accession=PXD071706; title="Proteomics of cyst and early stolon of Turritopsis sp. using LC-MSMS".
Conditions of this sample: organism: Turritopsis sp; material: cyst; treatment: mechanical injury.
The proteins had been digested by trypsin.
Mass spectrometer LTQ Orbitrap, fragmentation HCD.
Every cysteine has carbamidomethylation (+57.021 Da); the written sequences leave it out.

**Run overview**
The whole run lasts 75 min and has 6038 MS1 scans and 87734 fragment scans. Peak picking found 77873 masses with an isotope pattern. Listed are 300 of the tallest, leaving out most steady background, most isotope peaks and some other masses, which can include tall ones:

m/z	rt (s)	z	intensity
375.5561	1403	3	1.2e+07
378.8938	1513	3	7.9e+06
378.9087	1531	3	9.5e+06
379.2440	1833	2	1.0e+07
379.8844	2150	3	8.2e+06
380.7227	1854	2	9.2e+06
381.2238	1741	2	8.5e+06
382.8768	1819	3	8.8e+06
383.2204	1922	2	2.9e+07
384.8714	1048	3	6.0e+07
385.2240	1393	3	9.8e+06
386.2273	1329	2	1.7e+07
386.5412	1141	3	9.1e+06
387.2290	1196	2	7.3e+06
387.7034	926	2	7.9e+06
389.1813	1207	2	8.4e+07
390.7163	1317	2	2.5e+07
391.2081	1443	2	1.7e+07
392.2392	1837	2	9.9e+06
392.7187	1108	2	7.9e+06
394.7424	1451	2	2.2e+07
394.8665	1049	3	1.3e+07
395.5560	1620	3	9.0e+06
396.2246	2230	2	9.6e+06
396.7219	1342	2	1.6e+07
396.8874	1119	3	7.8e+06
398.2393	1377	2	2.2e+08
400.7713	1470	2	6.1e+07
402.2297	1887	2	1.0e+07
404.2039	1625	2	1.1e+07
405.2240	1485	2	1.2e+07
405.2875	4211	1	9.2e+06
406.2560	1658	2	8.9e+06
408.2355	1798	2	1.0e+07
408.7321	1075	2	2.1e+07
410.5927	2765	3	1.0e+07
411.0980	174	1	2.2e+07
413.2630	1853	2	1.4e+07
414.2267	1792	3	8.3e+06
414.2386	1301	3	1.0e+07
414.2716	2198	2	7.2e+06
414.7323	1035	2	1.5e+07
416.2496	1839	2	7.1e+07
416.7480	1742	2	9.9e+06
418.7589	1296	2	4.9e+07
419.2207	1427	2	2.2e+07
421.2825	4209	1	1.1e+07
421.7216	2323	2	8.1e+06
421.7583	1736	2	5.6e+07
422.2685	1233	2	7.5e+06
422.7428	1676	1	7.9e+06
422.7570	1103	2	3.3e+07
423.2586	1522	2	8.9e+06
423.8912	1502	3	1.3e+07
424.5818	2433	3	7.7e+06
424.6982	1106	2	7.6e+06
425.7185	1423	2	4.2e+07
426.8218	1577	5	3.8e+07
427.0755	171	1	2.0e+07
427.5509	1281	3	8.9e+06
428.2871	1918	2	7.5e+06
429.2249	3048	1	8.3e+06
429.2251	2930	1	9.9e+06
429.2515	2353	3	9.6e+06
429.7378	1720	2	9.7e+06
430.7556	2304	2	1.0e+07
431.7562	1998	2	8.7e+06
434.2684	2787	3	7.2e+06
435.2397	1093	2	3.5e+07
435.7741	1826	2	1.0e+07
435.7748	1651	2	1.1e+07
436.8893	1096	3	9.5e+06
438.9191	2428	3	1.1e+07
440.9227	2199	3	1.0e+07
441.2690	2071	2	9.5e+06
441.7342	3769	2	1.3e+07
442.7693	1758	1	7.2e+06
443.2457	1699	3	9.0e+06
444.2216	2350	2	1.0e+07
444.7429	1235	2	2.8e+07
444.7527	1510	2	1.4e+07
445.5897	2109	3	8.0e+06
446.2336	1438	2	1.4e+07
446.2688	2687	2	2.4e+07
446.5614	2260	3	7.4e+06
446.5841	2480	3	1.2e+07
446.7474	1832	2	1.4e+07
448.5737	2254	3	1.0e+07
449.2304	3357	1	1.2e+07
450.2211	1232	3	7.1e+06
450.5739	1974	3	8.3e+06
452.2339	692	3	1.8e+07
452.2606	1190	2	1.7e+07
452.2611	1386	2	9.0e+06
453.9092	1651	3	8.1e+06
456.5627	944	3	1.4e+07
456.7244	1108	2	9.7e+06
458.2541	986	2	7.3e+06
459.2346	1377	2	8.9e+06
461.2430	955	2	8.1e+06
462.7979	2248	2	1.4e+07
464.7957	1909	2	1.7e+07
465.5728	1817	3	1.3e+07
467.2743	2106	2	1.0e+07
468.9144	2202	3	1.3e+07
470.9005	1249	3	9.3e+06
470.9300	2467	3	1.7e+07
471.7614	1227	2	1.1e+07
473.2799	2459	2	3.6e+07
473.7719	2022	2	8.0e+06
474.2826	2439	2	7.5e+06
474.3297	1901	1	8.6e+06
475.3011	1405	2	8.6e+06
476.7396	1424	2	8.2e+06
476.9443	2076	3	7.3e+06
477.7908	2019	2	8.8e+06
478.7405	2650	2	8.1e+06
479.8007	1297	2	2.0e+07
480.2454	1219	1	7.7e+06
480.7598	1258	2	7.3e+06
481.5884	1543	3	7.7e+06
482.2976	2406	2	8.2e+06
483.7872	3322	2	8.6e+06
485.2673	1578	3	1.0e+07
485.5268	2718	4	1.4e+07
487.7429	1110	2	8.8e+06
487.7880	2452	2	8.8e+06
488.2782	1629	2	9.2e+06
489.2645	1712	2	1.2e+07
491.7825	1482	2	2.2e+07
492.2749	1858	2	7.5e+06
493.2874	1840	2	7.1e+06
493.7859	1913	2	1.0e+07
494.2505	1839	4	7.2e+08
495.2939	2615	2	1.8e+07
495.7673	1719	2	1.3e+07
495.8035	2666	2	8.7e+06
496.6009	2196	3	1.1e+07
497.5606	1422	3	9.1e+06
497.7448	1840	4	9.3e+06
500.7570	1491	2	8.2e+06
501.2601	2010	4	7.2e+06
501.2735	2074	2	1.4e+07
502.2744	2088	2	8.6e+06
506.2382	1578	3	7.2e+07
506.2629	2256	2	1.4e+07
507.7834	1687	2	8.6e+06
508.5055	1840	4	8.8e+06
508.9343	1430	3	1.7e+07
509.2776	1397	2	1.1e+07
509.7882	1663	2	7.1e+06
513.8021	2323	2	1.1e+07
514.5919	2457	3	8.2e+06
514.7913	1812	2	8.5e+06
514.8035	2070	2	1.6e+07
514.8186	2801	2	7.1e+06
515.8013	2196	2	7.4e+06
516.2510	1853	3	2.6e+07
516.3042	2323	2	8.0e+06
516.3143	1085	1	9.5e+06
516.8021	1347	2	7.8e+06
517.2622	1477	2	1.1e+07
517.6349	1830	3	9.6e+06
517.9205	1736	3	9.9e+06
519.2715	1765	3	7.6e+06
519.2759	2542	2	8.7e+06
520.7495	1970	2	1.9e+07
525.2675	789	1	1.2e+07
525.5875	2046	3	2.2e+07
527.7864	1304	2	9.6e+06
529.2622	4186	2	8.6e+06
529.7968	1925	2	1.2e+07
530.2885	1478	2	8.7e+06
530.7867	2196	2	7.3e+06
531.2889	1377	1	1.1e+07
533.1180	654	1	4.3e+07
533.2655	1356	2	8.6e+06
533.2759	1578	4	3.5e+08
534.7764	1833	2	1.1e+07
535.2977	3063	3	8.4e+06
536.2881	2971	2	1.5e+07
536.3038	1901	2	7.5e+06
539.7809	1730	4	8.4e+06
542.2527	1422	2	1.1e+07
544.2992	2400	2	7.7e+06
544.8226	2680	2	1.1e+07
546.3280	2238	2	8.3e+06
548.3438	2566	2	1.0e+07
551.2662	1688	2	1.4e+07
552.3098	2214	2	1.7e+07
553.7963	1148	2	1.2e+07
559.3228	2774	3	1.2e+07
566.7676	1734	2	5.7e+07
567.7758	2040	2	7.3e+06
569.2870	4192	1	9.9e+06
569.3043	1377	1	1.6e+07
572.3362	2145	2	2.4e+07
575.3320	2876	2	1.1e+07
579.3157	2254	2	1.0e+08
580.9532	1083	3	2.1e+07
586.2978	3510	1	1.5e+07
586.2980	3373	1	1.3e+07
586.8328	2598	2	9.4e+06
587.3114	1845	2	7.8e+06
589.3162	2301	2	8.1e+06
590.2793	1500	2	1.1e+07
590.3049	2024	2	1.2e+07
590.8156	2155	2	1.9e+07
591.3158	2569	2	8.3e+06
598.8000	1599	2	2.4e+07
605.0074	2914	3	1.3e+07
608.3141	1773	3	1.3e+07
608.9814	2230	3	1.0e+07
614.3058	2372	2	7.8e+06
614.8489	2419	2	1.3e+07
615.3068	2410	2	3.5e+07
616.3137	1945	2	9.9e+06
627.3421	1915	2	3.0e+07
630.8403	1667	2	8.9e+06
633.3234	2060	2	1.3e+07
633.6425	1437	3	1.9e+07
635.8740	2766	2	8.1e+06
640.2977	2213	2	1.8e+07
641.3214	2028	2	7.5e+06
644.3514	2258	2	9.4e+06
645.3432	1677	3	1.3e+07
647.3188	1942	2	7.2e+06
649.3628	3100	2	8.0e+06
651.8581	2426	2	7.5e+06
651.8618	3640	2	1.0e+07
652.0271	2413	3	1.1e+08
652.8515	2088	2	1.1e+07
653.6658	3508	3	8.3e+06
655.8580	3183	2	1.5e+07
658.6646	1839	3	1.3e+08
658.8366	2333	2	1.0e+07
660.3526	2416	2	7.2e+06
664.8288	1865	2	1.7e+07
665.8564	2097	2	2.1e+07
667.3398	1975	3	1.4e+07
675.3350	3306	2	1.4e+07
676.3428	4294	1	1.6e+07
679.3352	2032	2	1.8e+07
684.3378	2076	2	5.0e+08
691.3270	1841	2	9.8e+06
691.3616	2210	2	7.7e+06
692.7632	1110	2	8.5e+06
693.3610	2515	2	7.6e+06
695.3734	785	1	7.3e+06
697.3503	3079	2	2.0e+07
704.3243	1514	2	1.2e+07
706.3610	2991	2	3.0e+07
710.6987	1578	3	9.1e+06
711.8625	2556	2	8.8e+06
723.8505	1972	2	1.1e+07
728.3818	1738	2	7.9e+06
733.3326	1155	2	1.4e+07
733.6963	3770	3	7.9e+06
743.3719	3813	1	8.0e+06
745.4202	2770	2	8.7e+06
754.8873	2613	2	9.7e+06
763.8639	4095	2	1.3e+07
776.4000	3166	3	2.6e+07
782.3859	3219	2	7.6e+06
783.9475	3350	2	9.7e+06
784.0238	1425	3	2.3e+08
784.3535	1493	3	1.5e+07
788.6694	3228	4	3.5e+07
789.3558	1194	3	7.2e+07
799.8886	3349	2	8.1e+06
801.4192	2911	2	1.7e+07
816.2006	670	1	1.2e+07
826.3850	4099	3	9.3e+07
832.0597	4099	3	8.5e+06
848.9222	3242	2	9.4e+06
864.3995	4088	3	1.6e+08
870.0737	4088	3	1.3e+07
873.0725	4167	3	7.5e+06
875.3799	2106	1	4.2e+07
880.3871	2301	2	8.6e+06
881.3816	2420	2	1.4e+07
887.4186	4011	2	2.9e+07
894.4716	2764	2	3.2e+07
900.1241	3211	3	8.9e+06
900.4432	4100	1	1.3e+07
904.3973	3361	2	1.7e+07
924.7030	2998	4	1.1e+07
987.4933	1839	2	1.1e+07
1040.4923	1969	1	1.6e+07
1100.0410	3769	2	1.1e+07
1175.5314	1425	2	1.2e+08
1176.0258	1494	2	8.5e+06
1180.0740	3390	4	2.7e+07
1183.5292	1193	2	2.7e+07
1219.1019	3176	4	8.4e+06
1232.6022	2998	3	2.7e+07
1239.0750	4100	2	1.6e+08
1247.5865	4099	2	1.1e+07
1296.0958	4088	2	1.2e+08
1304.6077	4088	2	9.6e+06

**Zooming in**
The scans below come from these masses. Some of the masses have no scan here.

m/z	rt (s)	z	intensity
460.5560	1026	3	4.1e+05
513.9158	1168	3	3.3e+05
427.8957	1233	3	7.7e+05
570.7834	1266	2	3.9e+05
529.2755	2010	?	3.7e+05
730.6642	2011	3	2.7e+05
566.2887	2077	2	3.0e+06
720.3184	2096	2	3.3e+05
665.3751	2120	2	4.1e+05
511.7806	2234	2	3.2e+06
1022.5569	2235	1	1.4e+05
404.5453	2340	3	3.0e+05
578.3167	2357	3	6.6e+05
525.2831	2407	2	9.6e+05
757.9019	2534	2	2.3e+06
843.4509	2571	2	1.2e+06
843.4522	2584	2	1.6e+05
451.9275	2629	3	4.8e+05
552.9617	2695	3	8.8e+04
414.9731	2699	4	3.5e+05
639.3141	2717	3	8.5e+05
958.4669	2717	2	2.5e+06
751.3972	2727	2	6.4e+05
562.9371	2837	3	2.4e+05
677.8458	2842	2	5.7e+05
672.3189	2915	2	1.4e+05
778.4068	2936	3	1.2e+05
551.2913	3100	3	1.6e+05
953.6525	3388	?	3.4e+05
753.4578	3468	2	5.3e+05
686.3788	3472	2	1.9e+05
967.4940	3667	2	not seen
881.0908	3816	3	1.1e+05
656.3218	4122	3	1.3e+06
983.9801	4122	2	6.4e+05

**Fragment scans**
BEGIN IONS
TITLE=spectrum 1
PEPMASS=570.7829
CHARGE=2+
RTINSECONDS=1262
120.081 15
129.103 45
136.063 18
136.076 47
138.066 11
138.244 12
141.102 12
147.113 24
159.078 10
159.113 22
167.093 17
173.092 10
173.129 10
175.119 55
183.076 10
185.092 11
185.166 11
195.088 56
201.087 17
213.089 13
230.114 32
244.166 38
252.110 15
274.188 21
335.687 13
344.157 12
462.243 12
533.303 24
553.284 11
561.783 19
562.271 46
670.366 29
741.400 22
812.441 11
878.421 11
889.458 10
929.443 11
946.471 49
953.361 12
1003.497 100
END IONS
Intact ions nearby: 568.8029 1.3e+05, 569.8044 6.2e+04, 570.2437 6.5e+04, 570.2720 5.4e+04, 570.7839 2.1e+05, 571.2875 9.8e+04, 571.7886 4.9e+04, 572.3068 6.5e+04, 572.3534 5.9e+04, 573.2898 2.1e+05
ID: HGGLQNMEVR, near certain
Fragment ions:
167.093 → a2
175.119 → y1
195.088 → b2
252.110 → b3
274.188 → y2
561.783 → precursor-H2O(2+)
562.271 → precursor-NH3(2+)
889.458 → y7
946.471 → y8
1003.497 → y9

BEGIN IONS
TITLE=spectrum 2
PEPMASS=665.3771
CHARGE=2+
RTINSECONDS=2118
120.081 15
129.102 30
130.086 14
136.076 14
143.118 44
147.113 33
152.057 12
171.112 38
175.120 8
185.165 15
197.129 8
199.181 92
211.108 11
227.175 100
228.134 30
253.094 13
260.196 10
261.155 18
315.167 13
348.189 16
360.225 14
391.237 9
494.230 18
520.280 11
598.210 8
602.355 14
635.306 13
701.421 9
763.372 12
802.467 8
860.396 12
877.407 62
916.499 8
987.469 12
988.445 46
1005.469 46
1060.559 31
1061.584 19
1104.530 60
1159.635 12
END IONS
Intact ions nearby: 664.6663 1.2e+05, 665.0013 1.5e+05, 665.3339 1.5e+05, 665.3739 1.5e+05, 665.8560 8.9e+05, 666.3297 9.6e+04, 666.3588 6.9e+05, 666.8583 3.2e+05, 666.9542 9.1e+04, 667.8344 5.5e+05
ID: AVVGSNTVLEVGGK, near certain
Fragment ions:
129.102 → y1-H2O
130.086 → y1-NH3
143.118 → a2
147.113 → y1
171.112 → b2
261.155 → y3
315.167 → internal-NTV
360.225 → y4
602.355 → y6
701.421 → y7
802.467 → y8
916.499 → y9
1060.559 → y11
1159.635 → y12

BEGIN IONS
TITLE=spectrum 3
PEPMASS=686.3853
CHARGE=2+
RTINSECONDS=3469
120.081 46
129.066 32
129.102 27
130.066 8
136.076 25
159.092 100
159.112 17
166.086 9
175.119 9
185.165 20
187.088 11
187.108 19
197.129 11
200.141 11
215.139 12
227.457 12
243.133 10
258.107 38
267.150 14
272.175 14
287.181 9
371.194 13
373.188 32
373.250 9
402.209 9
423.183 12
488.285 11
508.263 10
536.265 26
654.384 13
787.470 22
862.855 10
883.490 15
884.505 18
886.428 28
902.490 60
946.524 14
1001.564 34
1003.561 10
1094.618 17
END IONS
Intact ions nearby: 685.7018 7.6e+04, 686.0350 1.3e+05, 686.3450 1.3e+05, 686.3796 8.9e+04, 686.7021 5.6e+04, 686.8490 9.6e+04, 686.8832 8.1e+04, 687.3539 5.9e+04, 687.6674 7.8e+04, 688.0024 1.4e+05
ID: GAELVDSVLDVVR, near certain
Fragment ions:
129.066 → b2
175.119 → y1
258.107 → b3
371.194 → b4
373.250 → y3
488.285 → y4
787.470 → y7
902.490 → y8
1001.564 → y9

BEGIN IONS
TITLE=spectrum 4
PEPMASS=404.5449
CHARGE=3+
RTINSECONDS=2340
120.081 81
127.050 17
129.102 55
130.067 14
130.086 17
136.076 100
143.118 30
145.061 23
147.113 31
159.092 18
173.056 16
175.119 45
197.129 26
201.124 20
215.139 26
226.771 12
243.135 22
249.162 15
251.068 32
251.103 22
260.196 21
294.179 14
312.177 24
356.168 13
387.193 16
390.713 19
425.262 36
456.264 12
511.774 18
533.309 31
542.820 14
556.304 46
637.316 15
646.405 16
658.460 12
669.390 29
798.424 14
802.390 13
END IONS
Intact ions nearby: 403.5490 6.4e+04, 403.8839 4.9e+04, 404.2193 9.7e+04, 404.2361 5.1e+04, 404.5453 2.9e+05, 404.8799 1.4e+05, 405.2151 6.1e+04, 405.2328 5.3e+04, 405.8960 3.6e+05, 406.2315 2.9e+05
ID: DGQIELMIHR, near certain
Fragment ions:
145.061 → a2
173.056 → b2
175.119 → y1
312.177 → y2
390.713 → y6-H2O(2+)
425.262 → y3
456.264 → y7(2+)
511.774 → y8-NH3(2+)
556.304 → y4
669.390 → y5
798.424 → y6

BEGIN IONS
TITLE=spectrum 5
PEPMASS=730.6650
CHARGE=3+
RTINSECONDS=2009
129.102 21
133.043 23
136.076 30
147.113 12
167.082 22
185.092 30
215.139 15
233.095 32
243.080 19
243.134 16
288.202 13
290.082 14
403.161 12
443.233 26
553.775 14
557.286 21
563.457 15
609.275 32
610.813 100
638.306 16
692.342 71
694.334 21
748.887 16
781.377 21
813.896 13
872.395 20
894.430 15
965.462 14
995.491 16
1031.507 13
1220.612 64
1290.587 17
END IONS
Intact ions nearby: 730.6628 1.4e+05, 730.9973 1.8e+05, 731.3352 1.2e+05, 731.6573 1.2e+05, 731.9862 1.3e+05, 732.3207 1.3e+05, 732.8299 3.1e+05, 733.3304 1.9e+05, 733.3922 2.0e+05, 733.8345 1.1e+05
ID: EMGSCEIYPQTLSHNPNGR, near certain
Fragment ions:
133.043 → imm(C(cam))
136.076 → imm(Y)
215.139 → internal-TL
233.095 → a2
243.080 → b2-H2O
243.134 → internal-EI
290.082 → internal-CE
443.233 → y4
553.775 → y10-NH3(2+)
557.286 → y5
610.813 → y11(2+)
692.342 → y12(2+)
694.334 → y6
748.887 → y13(2+)
781.377 → y7
965.462 → y17(2+)
995.491 → y9
1220.612 → y11

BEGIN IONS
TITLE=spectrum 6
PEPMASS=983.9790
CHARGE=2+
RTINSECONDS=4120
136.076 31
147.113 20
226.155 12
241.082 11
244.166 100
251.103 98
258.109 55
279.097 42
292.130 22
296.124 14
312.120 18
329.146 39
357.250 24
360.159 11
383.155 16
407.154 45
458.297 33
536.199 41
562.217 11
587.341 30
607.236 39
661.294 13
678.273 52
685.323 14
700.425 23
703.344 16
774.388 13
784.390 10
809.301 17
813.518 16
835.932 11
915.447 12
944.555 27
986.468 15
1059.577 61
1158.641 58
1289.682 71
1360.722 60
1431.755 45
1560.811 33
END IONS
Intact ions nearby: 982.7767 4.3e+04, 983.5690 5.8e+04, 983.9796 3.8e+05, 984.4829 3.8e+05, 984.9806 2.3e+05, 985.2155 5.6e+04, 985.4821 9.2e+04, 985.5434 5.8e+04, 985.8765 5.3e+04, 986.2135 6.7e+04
ID: EYQDAAMVDMLLETLPK, near certain
Fragment ions:
136.076 → imm(Y)
147.113 → y1
226.155 → y2-H2O
244.166 → y2
258.109 → internal-DAA
292.130 → internal-YQ
357.250 → y3
360.159 → internal-DML
407.154 → internal-YQD
458.297 → y4
536.199 → b4
587.341 → y5
607.236 → b5
678.273 → b6
700.425 → y6
944.555 → y8
1059.577 → y9
1158.641 → y10
1289.682 → y11
1360.722 → y12
1431.755 → y13

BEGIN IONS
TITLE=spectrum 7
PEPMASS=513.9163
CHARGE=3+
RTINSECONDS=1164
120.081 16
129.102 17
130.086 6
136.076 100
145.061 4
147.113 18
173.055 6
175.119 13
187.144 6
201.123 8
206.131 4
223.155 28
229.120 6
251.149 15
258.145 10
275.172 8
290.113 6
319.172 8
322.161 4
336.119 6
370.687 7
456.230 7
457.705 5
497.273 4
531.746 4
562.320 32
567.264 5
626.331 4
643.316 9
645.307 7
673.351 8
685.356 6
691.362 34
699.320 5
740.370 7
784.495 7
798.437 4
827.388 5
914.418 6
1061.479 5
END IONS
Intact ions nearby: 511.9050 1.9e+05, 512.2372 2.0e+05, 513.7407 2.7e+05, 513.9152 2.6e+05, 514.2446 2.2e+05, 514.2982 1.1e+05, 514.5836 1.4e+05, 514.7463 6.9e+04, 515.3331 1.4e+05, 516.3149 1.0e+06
ID: HIVEFSQDQHGSR, near certain
Fragment ions:
120.081 → imm(F)
175.119 → y1
223.155 → a2
251.149 → b2
319.172 → y3
456.230 → y4
457.705 → y8(2+)
567.264 → y5-NH3
626.331 → b5
645.307 → y11(2+)
699.320 → y6
827.388 → y7
914.418 → y8
1061.479 → y9

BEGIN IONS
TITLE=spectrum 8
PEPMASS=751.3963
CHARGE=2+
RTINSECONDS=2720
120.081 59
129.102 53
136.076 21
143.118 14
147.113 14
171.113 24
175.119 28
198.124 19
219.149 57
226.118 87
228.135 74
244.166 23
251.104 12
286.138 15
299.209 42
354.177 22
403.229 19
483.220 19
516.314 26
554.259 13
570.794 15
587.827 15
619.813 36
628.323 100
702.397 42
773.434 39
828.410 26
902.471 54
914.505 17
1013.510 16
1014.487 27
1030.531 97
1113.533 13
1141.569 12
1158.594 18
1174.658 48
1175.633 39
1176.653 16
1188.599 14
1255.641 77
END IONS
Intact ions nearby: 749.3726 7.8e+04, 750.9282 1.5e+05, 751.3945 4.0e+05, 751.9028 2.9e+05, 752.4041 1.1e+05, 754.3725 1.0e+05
ID: FVPQQEAWIVER, near certain
Fragment ions:
120.081 → imm(F)
175.119 → y1
198.124 → internal-PQ-CO
219.149 → a2
226.118 → internal-PQ
354.177 → internal-PQQ
403.229 → y3
483.220 → internal-PQQE
516.314 → y4
554.259 → internal-PQQEA
570.794 → y9-H2O(2+)
619.813 → y10-NH3(2+)
628.323 → y10(2+)
702.397 → y5
773.434 → y6
902.471 → y7
1013.510 → y8-NH3
1030.531 → y8
1141.569 → y9-NH3
1158.594 → y9
1255.641 → y10

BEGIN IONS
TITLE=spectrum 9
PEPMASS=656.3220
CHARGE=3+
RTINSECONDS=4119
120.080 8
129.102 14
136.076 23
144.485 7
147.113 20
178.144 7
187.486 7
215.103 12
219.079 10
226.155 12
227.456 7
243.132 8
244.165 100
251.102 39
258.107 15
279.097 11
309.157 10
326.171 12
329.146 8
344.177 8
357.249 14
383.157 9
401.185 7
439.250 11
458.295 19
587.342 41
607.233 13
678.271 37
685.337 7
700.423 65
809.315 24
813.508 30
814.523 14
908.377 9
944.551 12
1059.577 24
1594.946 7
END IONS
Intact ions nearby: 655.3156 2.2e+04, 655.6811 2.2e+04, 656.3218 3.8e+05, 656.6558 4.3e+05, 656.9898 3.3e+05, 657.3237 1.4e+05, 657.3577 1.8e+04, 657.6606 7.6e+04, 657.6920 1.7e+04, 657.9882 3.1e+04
Same neutral mass as scan 6, at another charge and at about the same time. Shared peaks include scan 6's y1, y2, y3, y4, y5, y6, y8 and y9.
ID: EYQDAAMVDMLLETLPK, near certain
Fragment ions:
129.102 → y1-H2O
136.076 → imm(Y)
147.113 → y1
215.103 → internal-VD
226.155 → y2-H2O
243.132 → internal-LE
244.165 → y2
258.107 → internal-DAA
357.249 → y3
458.295 → y4
587.342 → y5
607.233 → b5
678.271 → b6
700.423 → y6
809.315 → b7
813.508 → y7
908.377 → b8
944.551 → y8
1059.577 → y9

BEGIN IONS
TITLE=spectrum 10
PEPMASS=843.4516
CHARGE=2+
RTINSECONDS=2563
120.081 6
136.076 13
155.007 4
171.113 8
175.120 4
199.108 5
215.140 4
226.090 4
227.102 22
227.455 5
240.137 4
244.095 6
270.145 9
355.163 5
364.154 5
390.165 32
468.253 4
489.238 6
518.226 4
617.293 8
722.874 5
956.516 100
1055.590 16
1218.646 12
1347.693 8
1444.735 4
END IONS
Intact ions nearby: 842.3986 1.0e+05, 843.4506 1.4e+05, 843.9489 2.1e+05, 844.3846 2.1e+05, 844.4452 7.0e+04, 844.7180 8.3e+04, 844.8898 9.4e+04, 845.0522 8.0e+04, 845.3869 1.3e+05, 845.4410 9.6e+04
ID: no reliable match

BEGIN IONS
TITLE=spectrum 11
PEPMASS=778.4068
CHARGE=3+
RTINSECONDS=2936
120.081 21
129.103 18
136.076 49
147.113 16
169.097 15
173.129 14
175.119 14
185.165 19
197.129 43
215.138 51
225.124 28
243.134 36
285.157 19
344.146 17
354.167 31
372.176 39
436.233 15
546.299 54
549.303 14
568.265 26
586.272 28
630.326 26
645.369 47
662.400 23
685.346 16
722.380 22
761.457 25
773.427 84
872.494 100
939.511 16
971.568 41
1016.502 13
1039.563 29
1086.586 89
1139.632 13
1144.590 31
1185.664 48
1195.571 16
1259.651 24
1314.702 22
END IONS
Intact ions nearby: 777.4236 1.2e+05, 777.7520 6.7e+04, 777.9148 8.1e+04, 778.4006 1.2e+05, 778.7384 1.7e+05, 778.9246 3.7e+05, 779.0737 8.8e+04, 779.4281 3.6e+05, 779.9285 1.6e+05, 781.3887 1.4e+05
ID: GAHGIIIVYDVTDQETFNNVK, very likely
Fragment ions:
120.081 → imm(F)
129.103 → y1-H2O
136.076 → imm(Y)
147.113 → y1
436.233 → b5
662.400 → b7
722.380 → y6
761.457 → b8
1039.563 → b10
1195.571 → y10

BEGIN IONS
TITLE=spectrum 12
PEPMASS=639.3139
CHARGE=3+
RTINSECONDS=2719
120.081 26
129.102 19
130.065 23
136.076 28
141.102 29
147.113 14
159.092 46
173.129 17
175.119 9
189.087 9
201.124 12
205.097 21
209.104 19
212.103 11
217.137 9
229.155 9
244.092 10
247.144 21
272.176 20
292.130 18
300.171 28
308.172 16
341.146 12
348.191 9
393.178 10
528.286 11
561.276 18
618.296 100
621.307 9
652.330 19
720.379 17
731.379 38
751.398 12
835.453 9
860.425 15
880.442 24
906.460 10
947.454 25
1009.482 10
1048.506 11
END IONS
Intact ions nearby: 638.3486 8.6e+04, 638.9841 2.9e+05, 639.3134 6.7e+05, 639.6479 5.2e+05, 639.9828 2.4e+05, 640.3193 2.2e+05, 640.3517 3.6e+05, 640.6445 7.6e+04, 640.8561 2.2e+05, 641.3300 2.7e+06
ID: IWLDPNESSEIANANSR, very likely
Fragment ions:
159.092 → imm(W)
175.119 → y1
272.176 → a2
300.171 → b2
528.286 → b4
561.276 → y5
1048.506 → y10

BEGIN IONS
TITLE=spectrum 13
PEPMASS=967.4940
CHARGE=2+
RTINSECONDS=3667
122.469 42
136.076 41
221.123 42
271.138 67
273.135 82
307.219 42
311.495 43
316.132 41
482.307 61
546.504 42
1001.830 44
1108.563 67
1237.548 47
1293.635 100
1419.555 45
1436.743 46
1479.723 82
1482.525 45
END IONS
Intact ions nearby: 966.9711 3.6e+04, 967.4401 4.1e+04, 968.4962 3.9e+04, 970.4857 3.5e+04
ID: GVNALWNAGGFMYAPPIR, very likely
Fragment ions:
136.076 → imm(Y)
271.138 → b3
482.307 → y4
1108.563 → y10
1293.635 → y12
1479.723 → y13

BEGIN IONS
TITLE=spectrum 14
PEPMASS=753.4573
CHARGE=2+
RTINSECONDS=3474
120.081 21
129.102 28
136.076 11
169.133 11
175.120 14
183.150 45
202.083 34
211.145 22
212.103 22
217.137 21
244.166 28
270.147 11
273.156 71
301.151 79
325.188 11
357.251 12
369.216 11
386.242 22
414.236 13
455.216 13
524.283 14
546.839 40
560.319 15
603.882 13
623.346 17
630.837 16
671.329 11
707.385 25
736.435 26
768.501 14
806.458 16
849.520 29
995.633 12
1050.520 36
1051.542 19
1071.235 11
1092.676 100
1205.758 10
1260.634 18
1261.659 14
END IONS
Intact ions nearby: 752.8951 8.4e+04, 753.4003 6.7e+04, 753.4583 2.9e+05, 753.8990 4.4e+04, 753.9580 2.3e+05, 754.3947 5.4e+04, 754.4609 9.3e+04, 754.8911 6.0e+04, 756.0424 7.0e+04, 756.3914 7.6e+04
ID: SGGVLPNIQAVLLPK, near certain
Fragment ions:
129.102 → y1-H2O
202.083 → b3
244.166 → y2
273.156 → a4
301.151 → b4
325.188 → internal-LPN
357.251 → y3
386.242 → a5
414.236 → b5
524.283 → internal-PNIQA
546.839 → y10(2+)
768.501 → y7
995.633 → y9
1092.676 → y10
1205.758 → y11

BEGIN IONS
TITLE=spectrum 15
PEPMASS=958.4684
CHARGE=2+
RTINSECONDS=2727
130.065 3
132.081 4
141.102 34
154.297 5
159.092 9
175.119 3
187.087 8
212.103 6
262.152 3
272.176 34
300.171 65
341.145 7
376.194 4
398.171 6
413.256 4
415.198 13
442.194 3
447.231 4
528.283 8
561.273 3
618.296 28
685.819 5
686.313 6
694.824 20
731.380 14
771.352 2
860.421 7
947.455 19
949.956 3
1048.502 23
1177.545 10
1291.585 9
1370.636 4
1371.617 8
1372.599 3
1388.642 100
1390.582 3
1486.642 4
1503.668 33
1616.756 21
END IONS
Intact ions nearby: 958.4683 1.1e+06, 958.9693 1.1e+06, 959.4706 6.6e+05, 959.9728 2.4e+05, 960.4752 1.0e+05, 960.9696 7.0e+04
The same neutral mass as scan 12, at another charge and at about the same time. Shared peaks include scan 12's b2, b4, y1, y5 and y10.
ID: IWLDPNESSEIANANSR, near certain
Fragment ions:
159.092 → imm(W)
175.119 → y1
212.103 → internal-PN
262.152 → y2
272.176 → a2
300.171 → b2
341.145 → internal-PNE
376.194 → y3
413.256 → b3
415.198 → internal-WLD
447.231 → y4
528.283 → b4
561.273 → y5
685.819 → y13-H2O(2+)
686.313 → y13-NH3(2+)
694.824 → y13(2+)
949.956 → precursor-NH3(2+)
1048.502 → y10
1177.545 → y11
1291.585 → y12
1370.636 → y13-H2O
1371.617 → y13-NH3
1388.642 → y13
1486.642 → y14-NH3
1503.668 → y14
1616.756 → y15

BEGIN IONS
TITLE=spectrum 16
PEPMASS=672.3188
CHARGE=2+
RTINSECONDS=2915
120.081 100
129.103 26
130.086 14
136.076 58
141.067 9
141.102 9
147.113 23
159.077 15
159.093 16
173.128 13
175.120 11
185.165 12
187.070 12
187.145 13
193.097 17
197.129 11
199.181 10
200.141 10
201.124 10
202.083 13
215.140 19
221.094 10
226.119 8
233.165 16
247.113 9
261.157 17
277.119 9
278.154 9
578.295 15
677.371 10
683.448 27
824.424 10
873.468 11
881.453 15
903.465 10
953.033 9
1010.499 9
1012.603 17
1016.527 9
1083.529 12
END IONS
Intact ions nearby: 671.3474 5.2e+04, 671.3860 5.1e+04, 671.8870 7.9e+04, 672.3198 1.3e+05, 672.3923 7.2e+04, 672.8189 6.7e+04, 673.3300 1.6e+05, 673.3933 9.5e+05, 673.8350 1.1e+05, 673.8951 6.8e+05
ID: GEFEGFVSMVNK, near certain
Fragment ions:
120.081 → imm(F)
129.103 → y1-H2O
130.086 → y1-NH3
147.113 → y1
159.077 → a2
187.070 → b2
261.157 → y2
578.295 → y5
677.371 → y6
824.424 → y7
881.453 → y8
1010.499 → y9

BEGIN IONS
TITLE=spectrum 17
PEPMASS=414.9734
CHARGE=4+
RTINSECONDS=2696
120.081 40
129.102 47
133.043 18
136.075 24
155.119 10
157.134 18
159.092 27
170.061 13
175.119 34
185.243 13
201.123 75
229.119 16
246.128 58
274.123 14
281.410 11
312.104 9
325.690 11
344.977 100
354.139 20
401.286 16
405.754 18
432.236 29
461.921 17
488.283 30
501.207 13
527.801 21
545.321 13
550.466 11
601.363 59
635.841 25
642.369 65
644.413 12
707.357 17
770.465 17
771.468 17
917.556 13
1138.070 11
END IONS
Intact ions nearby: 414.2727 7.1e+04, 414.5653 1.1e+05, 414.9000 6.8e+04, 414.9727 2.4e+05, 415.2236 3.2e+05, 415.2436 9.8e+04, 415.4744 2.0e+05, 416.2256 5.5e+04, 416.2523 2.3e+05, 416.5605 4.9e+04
ID: ICLTDHFKPLWAR, near certain
Fragment ions:
120.081 → imm(F)
133.043 → imm(C(cam))
159.092 → imm(W)
175.119 → y1
246.128 → a2
274.123 → b2
354.139 → internal-TDH
432.236 → y3
461.921 → y11(3+)
501.207 → internal-TDHF
527.801 → y8(2+)
545.321 → y4
635.841 → y10(2+)
642.369 → y5
770.465 → y6

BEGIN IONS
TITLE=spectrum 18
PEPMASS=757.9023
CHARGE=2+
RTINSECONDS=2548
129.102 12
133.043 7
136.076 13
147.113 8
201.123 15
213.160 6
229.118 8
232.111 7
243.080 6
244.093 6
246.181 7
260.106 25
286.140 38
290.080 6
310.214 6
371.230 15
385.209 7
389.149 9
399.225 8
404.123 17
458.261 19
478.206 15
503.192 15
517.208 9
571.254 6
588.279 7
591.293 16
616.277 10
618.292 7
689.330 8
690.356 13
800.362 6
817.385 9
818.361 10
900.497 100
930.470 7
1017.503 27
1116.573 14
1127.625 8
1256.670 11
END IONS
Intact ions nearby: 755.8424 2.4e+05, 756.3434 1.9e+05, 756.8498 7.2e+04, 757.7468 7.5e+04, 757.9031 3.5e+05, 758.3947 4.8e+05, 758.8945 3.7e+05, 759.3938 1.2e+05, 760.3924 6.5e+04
ID: VCKNIPIVLCGNK, very likely
Fragment ions:
129.102 → y1-H2O
133.043 → imm(C(cam))
147.113 → y1
232.111 → a2
260.106 → b2
310.214 → internal-PIV
478.206 → y4
591.293 → y5
690.356 → y6
900.497 → y8
1127.625 → y10

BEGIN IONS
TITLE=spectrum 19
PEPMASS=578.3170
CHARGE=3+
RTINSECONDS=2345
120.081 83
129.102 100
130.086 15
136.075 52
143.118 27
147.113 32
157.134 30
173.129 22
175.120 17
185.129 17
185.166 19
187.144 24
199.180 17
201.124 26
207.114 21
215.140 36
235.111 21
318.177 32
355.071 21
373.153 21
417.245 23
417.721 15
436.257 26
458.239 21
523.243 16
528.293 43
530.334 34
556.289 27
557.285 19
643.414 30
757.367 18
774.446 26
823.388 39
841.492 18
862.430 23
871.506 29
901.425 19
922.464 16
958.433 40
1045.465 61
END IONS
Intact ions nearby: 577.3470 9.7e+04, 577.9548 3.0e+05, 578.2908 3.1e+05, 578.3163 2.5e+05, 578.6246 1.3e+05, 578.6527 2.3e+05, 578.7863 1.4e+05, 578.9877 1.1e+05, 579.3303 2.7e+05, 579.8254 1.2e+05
ID: VKDIEEFPMILVGNK with an M+1 precursor, near certain
Fragment ions:
120.081 → imm(F)
129.102 → y1-H2O
130.086 → y1-NH3
147.113 → y1
318.177 → y3
417.245 → y4
436.257 → y8(2+)
530.334 → y5
643.414 → y6
774.446 → y7
871.506 → y8

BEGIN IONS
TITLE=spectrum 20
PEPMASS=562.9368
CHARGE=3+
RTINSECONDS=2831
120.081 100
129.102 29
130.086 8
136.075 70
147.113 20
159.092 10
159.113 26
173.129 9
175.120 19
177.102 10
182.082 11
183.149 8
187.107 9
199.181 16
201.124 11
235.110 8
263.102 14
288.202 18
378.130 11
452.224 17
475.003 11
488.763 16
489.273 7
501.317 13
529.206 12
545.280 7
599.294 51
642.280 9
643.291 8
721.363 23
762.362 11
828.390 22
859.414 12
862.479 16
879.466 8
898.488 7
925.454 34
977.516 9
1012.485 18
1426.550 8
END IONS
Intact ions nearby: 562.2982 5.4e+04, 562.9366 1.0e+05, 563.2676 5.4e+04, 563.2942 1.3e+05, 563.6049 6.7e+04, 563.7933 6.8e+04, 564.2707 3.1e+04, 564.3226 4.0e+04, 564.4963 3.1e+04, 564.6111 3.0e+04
ID: SVIHEFDPYFNYR, near certain
Fragment ions:
120.081 → imm(F)
136.075 → imm(Y)
159.113 → a2
175.120 → y1
187.107 → b2
235.110 → internal-FD-CO
263.102 → internal-FD
452.224 → y3
529.206 → internal-HEFD
599.294 → y4
762.362 → y5
828.390 → b7
859.414 → y6
925.454 → b8

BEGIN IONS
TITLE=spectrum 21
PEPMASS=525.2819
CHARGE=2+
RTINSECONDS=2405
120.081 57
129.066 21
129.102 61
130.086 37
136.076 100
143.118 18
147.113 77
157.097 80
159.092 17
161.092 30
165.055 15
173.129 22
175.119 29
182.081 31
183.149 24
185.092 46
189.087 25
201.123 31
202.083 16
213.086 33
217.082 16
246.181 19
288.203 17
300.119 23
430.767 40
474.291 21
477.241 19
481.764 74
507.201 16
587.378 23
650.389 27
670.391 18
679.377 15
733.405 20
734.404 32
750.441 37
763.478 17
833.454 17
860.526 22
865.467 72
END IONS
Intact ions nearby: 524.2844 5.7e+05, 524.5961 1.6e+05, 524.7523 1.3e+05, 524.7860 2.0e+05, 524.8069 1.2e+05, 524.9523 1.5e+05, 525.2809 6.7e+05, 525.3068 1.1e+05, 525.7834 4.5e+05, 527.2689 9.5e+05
ID: SPDYIDIVK, near certain
Fragment ions:
129.102 → y1-H2O
130.086 → y1-NH3
136.076 → imm(Y)
147.113 → y1
157.097 → a2
185.092 → b2
213.086 → internal-PD
246.181 → y2
300.119 → b3
474.291 → y4
481.764 → y8(2+)
587.378 → y5
750.441 → y6
865.467 → y7

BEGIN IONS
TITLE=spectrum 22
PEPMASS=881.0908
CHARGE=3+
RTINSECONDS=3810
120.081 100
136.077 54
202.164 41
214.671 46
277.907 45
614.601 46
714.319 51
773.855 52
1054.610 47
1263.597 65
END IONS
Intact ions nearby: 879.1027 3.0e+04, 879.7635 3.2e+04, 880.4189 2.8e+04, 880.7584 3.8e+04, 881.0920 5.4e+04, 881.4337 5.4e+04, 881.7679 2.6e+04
ID: no peptide assigned

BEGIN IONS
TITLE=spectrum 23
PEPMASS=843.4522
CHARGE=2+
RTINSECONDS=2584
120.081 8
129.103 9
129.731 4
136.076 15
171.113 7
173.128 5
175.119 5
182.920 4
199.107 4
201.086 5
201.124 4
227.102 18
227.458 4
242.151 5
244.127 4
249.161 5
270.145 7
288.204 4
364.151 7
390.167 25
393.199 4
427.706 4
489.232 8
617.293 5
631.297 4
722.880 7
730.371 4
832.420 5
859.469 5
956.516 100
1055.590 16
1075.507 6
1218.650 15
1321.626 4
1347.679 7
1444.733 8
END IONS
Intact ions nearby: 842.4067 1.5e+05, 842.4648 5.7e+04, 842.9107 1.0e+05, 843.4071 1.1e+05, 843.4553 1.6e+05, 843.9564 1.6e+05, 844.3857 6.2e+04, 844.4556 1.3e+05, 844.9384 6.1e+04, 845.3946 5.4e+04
ID: none found

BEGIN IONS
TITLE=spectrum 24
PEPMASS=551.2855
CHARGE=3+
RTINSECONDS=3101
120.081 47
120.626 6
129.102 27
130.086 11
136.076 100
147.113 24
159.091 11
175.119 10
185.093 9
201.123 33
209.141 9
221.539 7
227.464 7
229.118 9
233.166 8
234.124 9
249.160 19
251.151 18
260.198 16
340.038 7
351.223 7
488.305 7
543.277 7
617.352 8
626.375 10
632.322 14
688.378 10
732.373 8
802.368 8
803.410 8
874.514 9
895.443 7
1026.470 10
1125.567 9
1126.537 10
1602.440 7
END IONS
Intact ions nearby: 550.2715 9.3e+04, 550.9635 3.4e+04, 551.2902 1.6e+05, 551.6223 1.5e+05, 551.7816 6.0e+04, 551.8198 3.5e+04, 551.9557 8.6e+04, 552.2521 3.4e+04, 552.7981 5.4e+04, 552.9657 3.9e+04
ID: YIIHVMYDEIDIK, near certain
Fragment ions:
129.102 → y1-H2O
130.086 → y1-NH3
136.076 → imm(Y)
147.113 → y1
201.123 → internal-ID-CO
229.118 → internal-ID
249.160 → a2
251.151 → internal-IH
260.198 → y2
488.305 → y4
617.352 → y5
626.375 → b5
732.373 → y6
895.443 → y7
1026.470 → y8
1125.567 → y9

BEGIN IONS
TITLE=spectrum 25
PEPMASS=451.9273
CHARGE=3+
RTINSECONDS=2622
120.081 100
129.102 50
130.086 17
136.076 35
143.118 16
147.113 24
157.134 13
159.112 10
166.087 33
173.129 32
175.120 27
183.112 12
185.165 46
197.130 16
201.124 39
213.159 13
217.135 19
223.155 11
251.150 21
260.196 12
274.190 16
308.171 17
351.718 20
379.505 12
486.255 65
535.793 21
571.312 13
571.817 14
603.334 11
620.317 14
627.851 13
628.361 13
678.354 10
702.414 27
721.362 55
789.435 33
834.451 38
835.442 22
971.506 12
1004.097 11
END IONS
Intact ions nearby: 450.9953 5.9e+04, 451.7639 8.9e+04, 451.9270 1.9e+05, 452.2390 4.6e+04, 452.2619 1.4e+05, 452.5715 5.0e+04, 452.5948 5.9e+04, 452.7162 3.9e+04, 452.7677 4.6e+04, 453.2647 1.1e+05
ID: VIAVHIDNGFLR, near certain
Fragment ions:
120.081 → imm(F)
175.120 → y1
185.165 → a2
213.159 → b2
223.155 → internal-HI-CO
251.150 → internal-HI
308.171 → internal-AVH
486.255 → y8(2+)
535.793 → y9(2+)
571.312 → y10(2+)
571.817 → y10(2+) 13C
627.851 → y11(2+)
721.362 → y6
834.451 → y7
971.506 → y8

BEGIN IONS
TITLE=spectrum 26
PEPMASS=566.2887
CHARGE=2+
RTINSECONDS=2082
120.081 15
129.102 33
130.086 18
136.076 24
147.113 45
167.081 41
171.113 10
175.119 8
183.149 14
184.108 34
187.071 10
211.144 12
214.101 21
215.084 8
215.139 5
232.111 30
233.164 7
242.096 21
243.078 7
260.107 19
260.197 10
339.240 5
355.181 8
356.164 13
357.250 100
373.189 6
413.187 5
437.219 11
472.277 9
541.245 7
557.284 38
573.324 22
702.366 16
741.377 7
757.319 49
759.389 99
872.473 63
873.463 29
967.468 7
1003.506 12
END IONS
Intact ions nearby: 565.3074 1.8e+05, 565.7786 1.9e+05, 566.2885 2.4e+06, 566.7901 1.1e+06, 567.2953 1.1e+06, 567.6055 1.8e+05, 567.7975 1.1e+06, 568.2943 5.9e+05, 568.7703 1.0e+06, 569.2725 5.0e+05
ID: QMLGETDPLK, near certain
Fragment ions:
129.102 → y1-H2O
130.086 → y1-NH3
147.113 → y1
171.113 → internal-LG
183.149 → internal-PL-CO
187.071 → internal-GE
211.144 → internal-PL
232.111 → a2
242.096 → b2-H2O
243.078 → b2-NH3
260.107 → b2
260.197 → y2
339.240 → y3-H2O
355.181 → b3-H2O
356.164 → b3-NH3
357.250 → y3
373.189 → b3
413.187 → b4-NH3
472.277 → y4
541.245 → b5-H2O
557.284 → precursor-H2O(2+)
573.324 → y5
702.366 → y6
741.377 → y7-H2O
757.319 → b7-H2O
759.389 → y7
872.473 → y8
1003.506 → y9

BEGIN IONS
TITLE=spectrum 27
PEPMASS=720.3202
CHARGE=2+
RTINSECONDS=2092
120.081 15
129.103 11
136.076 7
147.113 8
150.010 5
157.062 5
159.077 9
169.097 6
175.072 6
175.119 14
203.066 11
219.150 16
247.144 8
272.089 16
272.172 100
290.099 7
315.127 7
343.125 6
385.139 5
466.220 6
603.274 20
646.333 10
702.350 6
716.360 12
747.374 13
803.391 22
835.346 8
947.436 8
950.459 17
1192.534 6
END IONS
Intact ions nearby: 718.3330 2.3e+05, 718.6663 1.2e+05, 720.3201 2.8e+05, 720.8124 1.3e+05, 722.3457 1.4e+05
ID: SDSAEFSISEDPR, near certain
Fragment ions:
120.081 → imm(F)
159.077 → internal-SA
175.072 → a2
175.119 → y1
203.066 → b2
272.089 → b3-H2O
272.172 → y2
290.099 → b3
343.125 → b4-H2O
603.274 → y5
716.360 → y6
803.391 → y7
950.459 → y8

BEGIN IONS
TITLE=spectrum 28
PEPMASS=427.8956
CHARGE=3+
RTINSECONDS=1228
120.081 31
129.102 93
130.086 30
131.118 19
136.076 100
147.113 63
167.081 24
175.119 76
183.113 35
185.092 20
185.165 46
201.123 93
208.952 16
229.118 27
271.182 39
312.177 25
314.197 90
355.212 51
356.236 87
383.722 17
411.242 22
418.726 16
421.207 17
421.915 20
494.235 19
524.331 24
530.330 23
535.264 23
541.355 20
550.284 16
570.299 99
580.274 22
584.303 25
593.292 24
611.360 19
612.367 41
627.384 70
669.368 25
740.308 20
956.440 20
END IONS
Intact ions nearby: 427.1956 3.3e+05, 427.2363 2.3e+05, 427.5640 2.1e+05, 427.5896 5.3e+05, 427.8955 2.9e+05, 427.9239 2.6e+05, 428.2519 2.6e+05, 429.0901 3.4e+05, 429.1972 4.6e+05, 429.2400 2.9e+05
ID: VIIDYQTHHR, near certain
Fragment ions:
136.076 → imm(Y)
175.119 → y1
185.165 → a2
312.177 → y2
421.207 → y6(2+)
535.264 → y8(2+)
550.284 → y4
956.440 → y7

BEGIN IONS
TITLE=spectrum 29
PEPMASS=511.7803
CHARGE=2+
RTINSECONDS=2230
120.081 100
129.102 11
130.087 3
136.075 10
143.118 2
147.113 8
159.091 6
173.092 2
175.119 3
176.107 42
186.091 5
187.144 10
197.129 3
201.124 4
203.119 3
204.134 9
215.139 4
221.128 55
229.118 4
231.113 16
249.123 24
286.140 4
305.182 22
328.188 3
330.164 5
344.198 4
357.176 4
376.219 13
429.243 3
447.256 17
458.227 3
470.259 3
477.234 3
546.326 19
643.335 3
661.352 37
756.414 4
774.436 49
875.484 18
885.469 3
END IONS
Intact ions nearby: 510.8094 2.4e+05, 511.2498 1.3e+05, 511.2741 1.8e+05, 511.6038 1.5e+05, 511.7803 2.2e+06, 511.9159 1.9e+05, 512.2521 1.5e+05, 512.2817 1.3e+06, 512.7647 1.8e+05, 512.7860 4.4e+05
ID: FTLDVGATAK, near certain
Fragment ions:
120.081 → imm(F)
129.102 → y1-H2O
130.087 → y1-NH3
147.113 → y1
173.092 → internal-AT
187.144 → internal-TL-CO
197.129 → internal-TL-H2O
201.124 → y2-NH3
215.139 → internal-TL
221.128 → a2
229.118 → internal-LD
231.113 → b2-H2O
249.123 → b2
328.188 → internal-LDV
330.164 → internal-TLD
344.198 → b3-H2O
429.243 → y5-H2O
447.256 → y5
477.234 → b4
546.326 → y6
643.335 → y7-H2O
661.352 → y7
774.436 → y8
875.484 → y9

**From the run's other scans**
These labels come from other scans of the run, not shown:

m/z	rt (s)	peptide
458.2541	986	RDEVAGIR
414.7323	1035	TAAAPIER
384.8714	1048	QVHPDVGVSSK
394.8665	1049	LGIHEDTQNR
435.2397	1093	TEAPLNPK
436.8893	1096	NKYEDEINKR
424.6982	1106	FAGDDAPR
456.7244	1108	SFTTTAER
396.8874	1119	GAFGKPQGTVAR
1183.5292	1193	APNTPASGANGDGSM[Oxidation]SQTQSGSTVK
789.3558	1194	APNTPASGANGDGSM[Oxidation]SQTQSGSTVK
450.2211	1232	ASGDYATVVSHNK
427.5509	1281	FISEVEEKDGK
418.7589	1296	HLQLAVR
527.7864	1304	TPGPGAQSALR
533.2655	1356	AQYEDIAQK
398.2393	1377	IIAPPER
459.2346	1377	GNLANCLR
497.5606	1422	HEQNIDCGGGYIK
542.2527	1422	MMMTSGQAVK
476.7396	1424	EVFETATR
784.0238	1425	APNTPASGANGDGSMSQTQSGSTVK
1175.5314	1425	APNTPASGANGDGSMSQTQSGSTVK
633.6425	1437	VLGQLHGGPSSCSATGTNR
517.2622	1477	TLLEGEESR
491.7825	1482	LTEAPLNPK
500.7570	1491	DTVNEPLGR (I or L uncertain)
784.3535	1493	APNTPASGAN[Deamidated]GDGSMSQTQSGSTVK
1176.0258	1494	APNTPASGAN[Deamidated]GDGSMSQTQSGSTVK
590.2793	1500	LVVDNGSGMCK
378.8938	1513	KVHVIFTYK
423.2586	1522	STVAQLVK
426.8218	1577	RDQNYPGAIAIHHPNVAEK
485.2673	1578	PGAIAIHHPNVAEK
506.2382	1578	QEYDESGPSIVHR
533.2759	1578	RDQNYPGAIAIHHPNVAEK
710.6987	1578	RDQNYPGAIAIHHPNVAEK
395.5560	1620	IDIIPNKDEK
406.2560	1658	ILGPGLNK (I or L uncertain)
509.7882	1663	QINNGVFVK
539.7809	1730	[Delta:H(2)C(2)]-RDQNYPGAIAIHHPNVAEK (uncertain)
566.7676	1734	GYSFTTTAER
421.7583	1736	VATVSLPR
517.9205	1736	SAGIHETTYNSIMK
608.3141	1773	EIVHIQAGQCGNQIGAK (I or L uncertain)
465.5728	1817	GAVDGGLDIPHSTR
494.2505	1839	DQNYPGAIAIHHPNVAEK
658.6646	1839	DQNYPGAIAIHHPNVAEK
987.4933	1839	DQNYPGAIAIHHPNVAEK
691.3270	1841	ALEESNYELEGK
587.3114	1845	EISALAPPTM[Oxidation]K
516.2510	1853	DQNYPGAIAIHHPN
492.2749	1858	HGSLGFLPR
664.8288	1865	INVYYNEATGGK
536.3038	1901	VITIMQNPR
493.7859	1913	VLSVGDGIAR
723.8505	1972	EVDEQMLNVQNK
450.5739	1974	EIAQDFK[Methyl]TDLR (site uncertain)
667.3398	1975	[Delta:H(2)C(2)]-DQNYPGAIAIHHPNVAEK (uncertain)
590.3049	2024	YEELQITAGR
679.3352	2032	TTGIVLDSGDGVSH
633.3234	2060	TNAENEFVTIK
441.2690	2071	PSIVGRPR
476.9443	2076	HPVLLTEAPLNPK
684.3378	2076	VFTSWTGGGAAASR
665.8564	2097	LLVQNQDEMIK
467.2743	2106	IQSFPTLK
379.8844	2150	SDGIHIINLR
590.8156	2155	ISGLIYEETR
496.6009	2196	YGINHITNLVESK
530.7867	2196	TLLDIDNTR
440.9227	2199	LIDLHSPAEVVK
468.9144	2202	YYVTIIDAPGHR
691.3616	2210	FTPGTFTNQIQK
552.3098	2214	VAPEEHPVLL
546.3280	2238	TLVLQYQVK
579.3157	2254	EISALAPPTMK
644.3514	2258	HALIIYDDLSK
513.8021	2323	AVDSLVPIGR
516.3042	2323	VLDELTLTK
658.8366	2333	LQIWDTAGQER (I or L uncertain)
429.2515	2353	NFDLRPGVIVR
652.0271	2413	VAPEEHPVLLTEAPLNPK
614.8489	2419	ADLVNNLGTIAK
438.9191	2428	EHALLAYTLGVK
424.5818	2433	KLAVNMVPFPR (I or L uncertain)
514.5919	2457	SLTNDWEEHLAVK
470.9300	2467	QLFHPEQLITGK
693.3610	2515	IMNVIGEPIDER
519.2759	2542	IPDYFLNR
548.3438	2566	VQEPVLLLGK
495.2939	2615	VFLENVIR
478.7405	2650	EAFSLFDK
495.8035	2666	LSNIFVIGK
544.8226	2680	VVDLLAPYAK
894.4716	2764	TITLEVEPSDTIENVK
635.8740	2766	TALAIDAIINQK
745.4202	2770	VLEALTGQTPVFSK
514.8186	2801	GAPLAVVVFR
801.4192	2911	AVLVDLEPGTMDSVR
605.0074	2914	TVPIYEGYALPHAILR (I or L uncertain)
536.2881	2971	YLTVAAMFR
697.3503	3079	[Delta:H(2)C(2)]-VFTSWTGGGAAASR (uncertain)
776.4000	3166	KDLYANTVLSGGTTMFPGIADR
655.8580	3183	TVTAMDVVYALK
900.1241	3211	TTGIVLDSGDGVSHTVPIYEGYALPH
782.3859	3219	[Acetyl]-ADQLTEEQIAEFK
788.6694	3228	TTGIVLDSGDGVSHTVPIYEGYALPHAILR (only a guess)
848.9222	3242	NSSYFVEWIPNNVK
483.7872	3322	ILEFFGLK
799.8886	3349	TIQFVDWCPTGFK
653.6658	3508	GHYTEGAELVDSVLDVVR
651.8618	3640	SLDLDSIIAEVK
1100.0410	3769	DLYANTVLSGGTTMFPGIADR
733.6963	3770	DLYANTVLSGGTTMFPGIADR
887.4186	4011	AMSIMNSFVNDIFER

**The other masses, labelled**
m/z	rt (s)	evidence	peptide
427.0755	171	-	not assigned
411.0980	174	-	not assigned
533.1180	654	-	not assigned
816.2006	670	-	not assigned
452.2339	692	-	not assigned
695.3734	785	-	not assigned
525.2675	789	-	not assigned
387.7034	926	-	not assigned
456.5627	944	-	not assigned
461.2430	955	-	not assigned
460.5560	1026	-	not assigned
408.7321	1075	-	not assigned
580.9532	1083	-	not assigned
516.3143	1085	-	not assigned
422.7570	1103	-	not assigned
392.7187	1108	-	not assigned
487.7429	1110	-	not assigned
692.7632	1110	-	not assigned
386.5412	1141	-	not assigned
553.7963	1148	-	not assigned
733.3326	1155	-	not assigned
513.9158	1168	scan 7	HIVEFSQDQHGSR
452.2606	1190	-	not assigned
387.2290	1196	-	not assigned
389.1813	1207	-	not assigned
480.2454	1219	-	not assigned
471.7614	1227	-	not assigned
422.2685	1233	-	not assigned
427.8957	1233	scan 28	VIIDYQTHHR
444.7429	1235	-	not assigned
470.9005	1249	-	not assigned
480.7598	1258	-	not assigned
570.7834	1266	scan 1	HGGLQNMEVR
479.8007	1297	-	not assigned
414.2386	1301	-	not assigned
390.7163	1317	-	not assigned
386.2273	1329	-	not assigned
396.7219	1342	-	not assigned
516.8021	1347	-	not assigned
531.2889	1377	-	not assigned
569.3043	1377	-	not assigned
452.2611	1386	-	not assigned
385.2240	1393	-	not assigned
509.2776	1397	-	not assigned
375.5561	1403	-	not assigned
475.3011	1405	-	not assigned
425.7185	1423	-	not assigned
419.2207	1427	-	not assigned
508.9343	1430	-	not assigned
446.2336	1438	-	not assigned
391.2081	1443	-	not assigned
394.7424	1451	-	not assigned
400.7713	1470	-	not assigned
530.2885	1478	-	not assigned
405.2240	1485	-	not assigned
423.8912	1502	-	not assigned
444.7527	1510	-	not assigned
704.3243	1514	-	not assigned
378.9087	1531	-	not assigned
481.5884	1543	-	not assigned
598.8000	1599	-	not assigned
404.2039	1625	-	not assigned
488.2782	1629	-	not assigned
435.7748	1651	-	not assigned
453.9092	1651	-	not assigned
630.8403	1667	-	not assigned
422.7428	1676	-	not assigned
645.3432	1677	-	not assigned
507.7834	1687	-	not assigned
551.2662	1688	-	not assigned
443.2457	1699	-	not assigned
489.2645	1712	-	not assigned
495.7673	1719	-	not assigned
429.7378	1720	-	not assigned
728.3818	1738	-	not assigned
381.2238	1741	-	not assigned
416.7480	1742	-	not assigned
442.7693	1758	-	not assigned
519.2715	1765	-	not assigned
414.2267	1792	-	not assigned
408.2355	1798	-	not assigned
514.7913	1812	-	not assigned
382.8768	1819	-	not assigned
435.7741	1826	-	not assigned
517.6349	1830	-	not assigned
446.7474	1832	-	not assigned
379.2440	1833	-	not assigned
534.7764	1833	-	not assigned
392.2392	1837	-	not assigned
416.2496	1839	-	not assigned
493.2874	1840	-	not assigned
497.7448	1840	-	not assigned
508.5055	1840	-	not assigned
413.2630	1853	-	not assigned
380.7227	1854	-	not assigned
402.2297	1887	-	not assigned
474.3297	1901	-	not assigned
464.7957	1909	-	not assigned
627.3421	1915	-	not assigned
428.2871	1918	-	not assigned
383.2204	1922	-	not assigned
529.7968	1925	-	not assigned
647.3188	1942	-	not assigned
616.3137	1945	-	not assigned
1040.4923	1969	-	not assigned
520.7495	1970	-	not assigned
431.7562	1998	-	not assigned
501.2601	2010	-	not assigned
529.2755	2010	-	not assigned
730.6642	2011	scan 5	EMGSCEIYPQTLSHNPNGR
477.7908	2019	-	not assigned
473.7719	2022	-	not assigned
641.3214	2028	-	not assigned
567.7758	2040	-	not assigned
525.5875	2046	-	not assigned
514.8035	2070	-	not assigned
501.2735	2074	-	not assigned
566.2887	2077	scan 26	QMLGETDPLK
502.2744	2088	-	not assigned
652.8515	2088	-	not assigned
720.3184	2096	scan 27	SDSAEFSISEDPR
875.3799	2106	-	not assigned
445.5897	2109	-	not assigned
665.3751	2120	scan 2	AVVGSNTVLEVGGK
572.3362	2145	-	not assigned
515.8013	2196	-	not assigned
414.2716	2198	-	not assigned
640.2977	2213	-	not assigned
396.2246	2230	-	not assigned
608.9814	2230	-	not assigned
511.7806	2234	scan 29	FTLDVGATAK
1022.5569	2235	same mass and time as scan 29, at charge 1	FTLDVGATAK
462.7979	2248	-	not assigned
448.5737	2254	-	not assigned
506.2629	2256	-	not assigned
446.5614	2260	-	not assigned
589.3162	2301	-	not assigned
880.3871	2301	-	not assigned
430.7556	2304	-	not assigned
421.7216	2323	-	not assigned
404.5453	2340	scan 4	DGQIELMIHR
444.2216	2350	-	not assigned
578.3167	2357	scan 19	VKDIEEFPMILVGNK with an M+1 precursor
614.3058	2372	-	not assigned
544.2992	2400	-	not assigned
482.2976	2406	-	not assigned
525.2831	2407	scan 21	SPDYIDIVK
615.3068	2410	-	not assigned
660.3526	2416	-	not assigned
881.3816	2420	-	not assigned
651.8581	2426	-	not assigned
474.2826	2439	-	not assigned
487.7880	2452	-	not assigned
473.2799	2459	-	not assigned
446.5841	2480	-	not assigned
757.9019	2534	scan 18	VCKNIPIVLCGNK
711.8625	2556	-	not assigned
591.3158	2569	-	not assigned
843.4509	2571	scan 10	not assigned
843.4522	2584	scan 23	not assigned
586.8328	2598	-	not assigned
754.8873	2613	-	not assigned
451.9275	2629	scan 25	VIAVHIDNGFLR
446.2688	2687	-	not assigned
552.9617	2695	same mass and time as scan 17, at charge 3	ICLTDHFKPLWAR
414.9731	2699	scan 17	ICLTDHFKPLWAR
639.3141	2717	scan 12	IWLDPNESSEIANANSR
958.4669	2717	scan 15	IWLDPNESSEIANANSR
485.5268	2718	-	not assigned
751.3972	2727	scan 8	FVPQQEAWIVER
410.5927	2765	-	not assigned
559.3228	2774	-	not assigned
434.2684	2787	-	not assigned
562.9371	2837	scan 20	SVIHEFDPYFNYR
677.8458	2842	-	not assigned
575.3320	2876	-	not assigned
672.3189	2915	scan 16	GEFEGFVSMVNK
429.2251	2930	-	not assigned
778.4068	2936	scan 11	GAHGIIIVYDVTDQETFNNVK
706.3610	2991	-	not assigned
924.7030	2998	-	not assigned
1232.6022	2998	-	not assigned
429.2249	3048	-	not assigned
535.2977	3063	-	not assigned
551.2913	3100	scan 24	YIIHVMYDEIDIK
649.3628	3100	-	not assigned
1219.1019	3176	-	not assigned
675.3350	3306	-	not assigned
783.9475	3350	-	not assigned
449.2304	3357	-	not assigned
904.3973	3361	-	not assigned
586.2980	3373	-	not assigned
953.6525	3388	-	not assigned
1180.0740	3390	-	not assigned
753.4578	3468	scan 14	SGGVLPNIQAVLLPK
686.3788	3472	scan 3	GAELVDSVLDVVR
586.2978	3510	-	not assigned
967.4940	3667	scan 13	GVNALWNAGGFMYAPPIR
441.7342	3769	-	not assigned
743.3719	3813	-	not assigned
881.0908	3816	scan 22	not assigned
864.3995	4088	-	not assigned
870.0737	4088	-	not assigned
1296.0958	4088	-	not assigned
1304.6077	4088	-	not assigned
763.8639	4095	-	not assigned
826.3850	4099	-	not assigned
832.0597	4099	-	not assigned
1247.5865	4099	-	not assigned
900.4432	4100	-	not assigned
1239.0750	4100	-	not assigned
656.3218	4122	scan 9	EYQDAAMVDMLLETLPK
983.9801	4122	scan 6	EYQDAAMVDMLLETLPK
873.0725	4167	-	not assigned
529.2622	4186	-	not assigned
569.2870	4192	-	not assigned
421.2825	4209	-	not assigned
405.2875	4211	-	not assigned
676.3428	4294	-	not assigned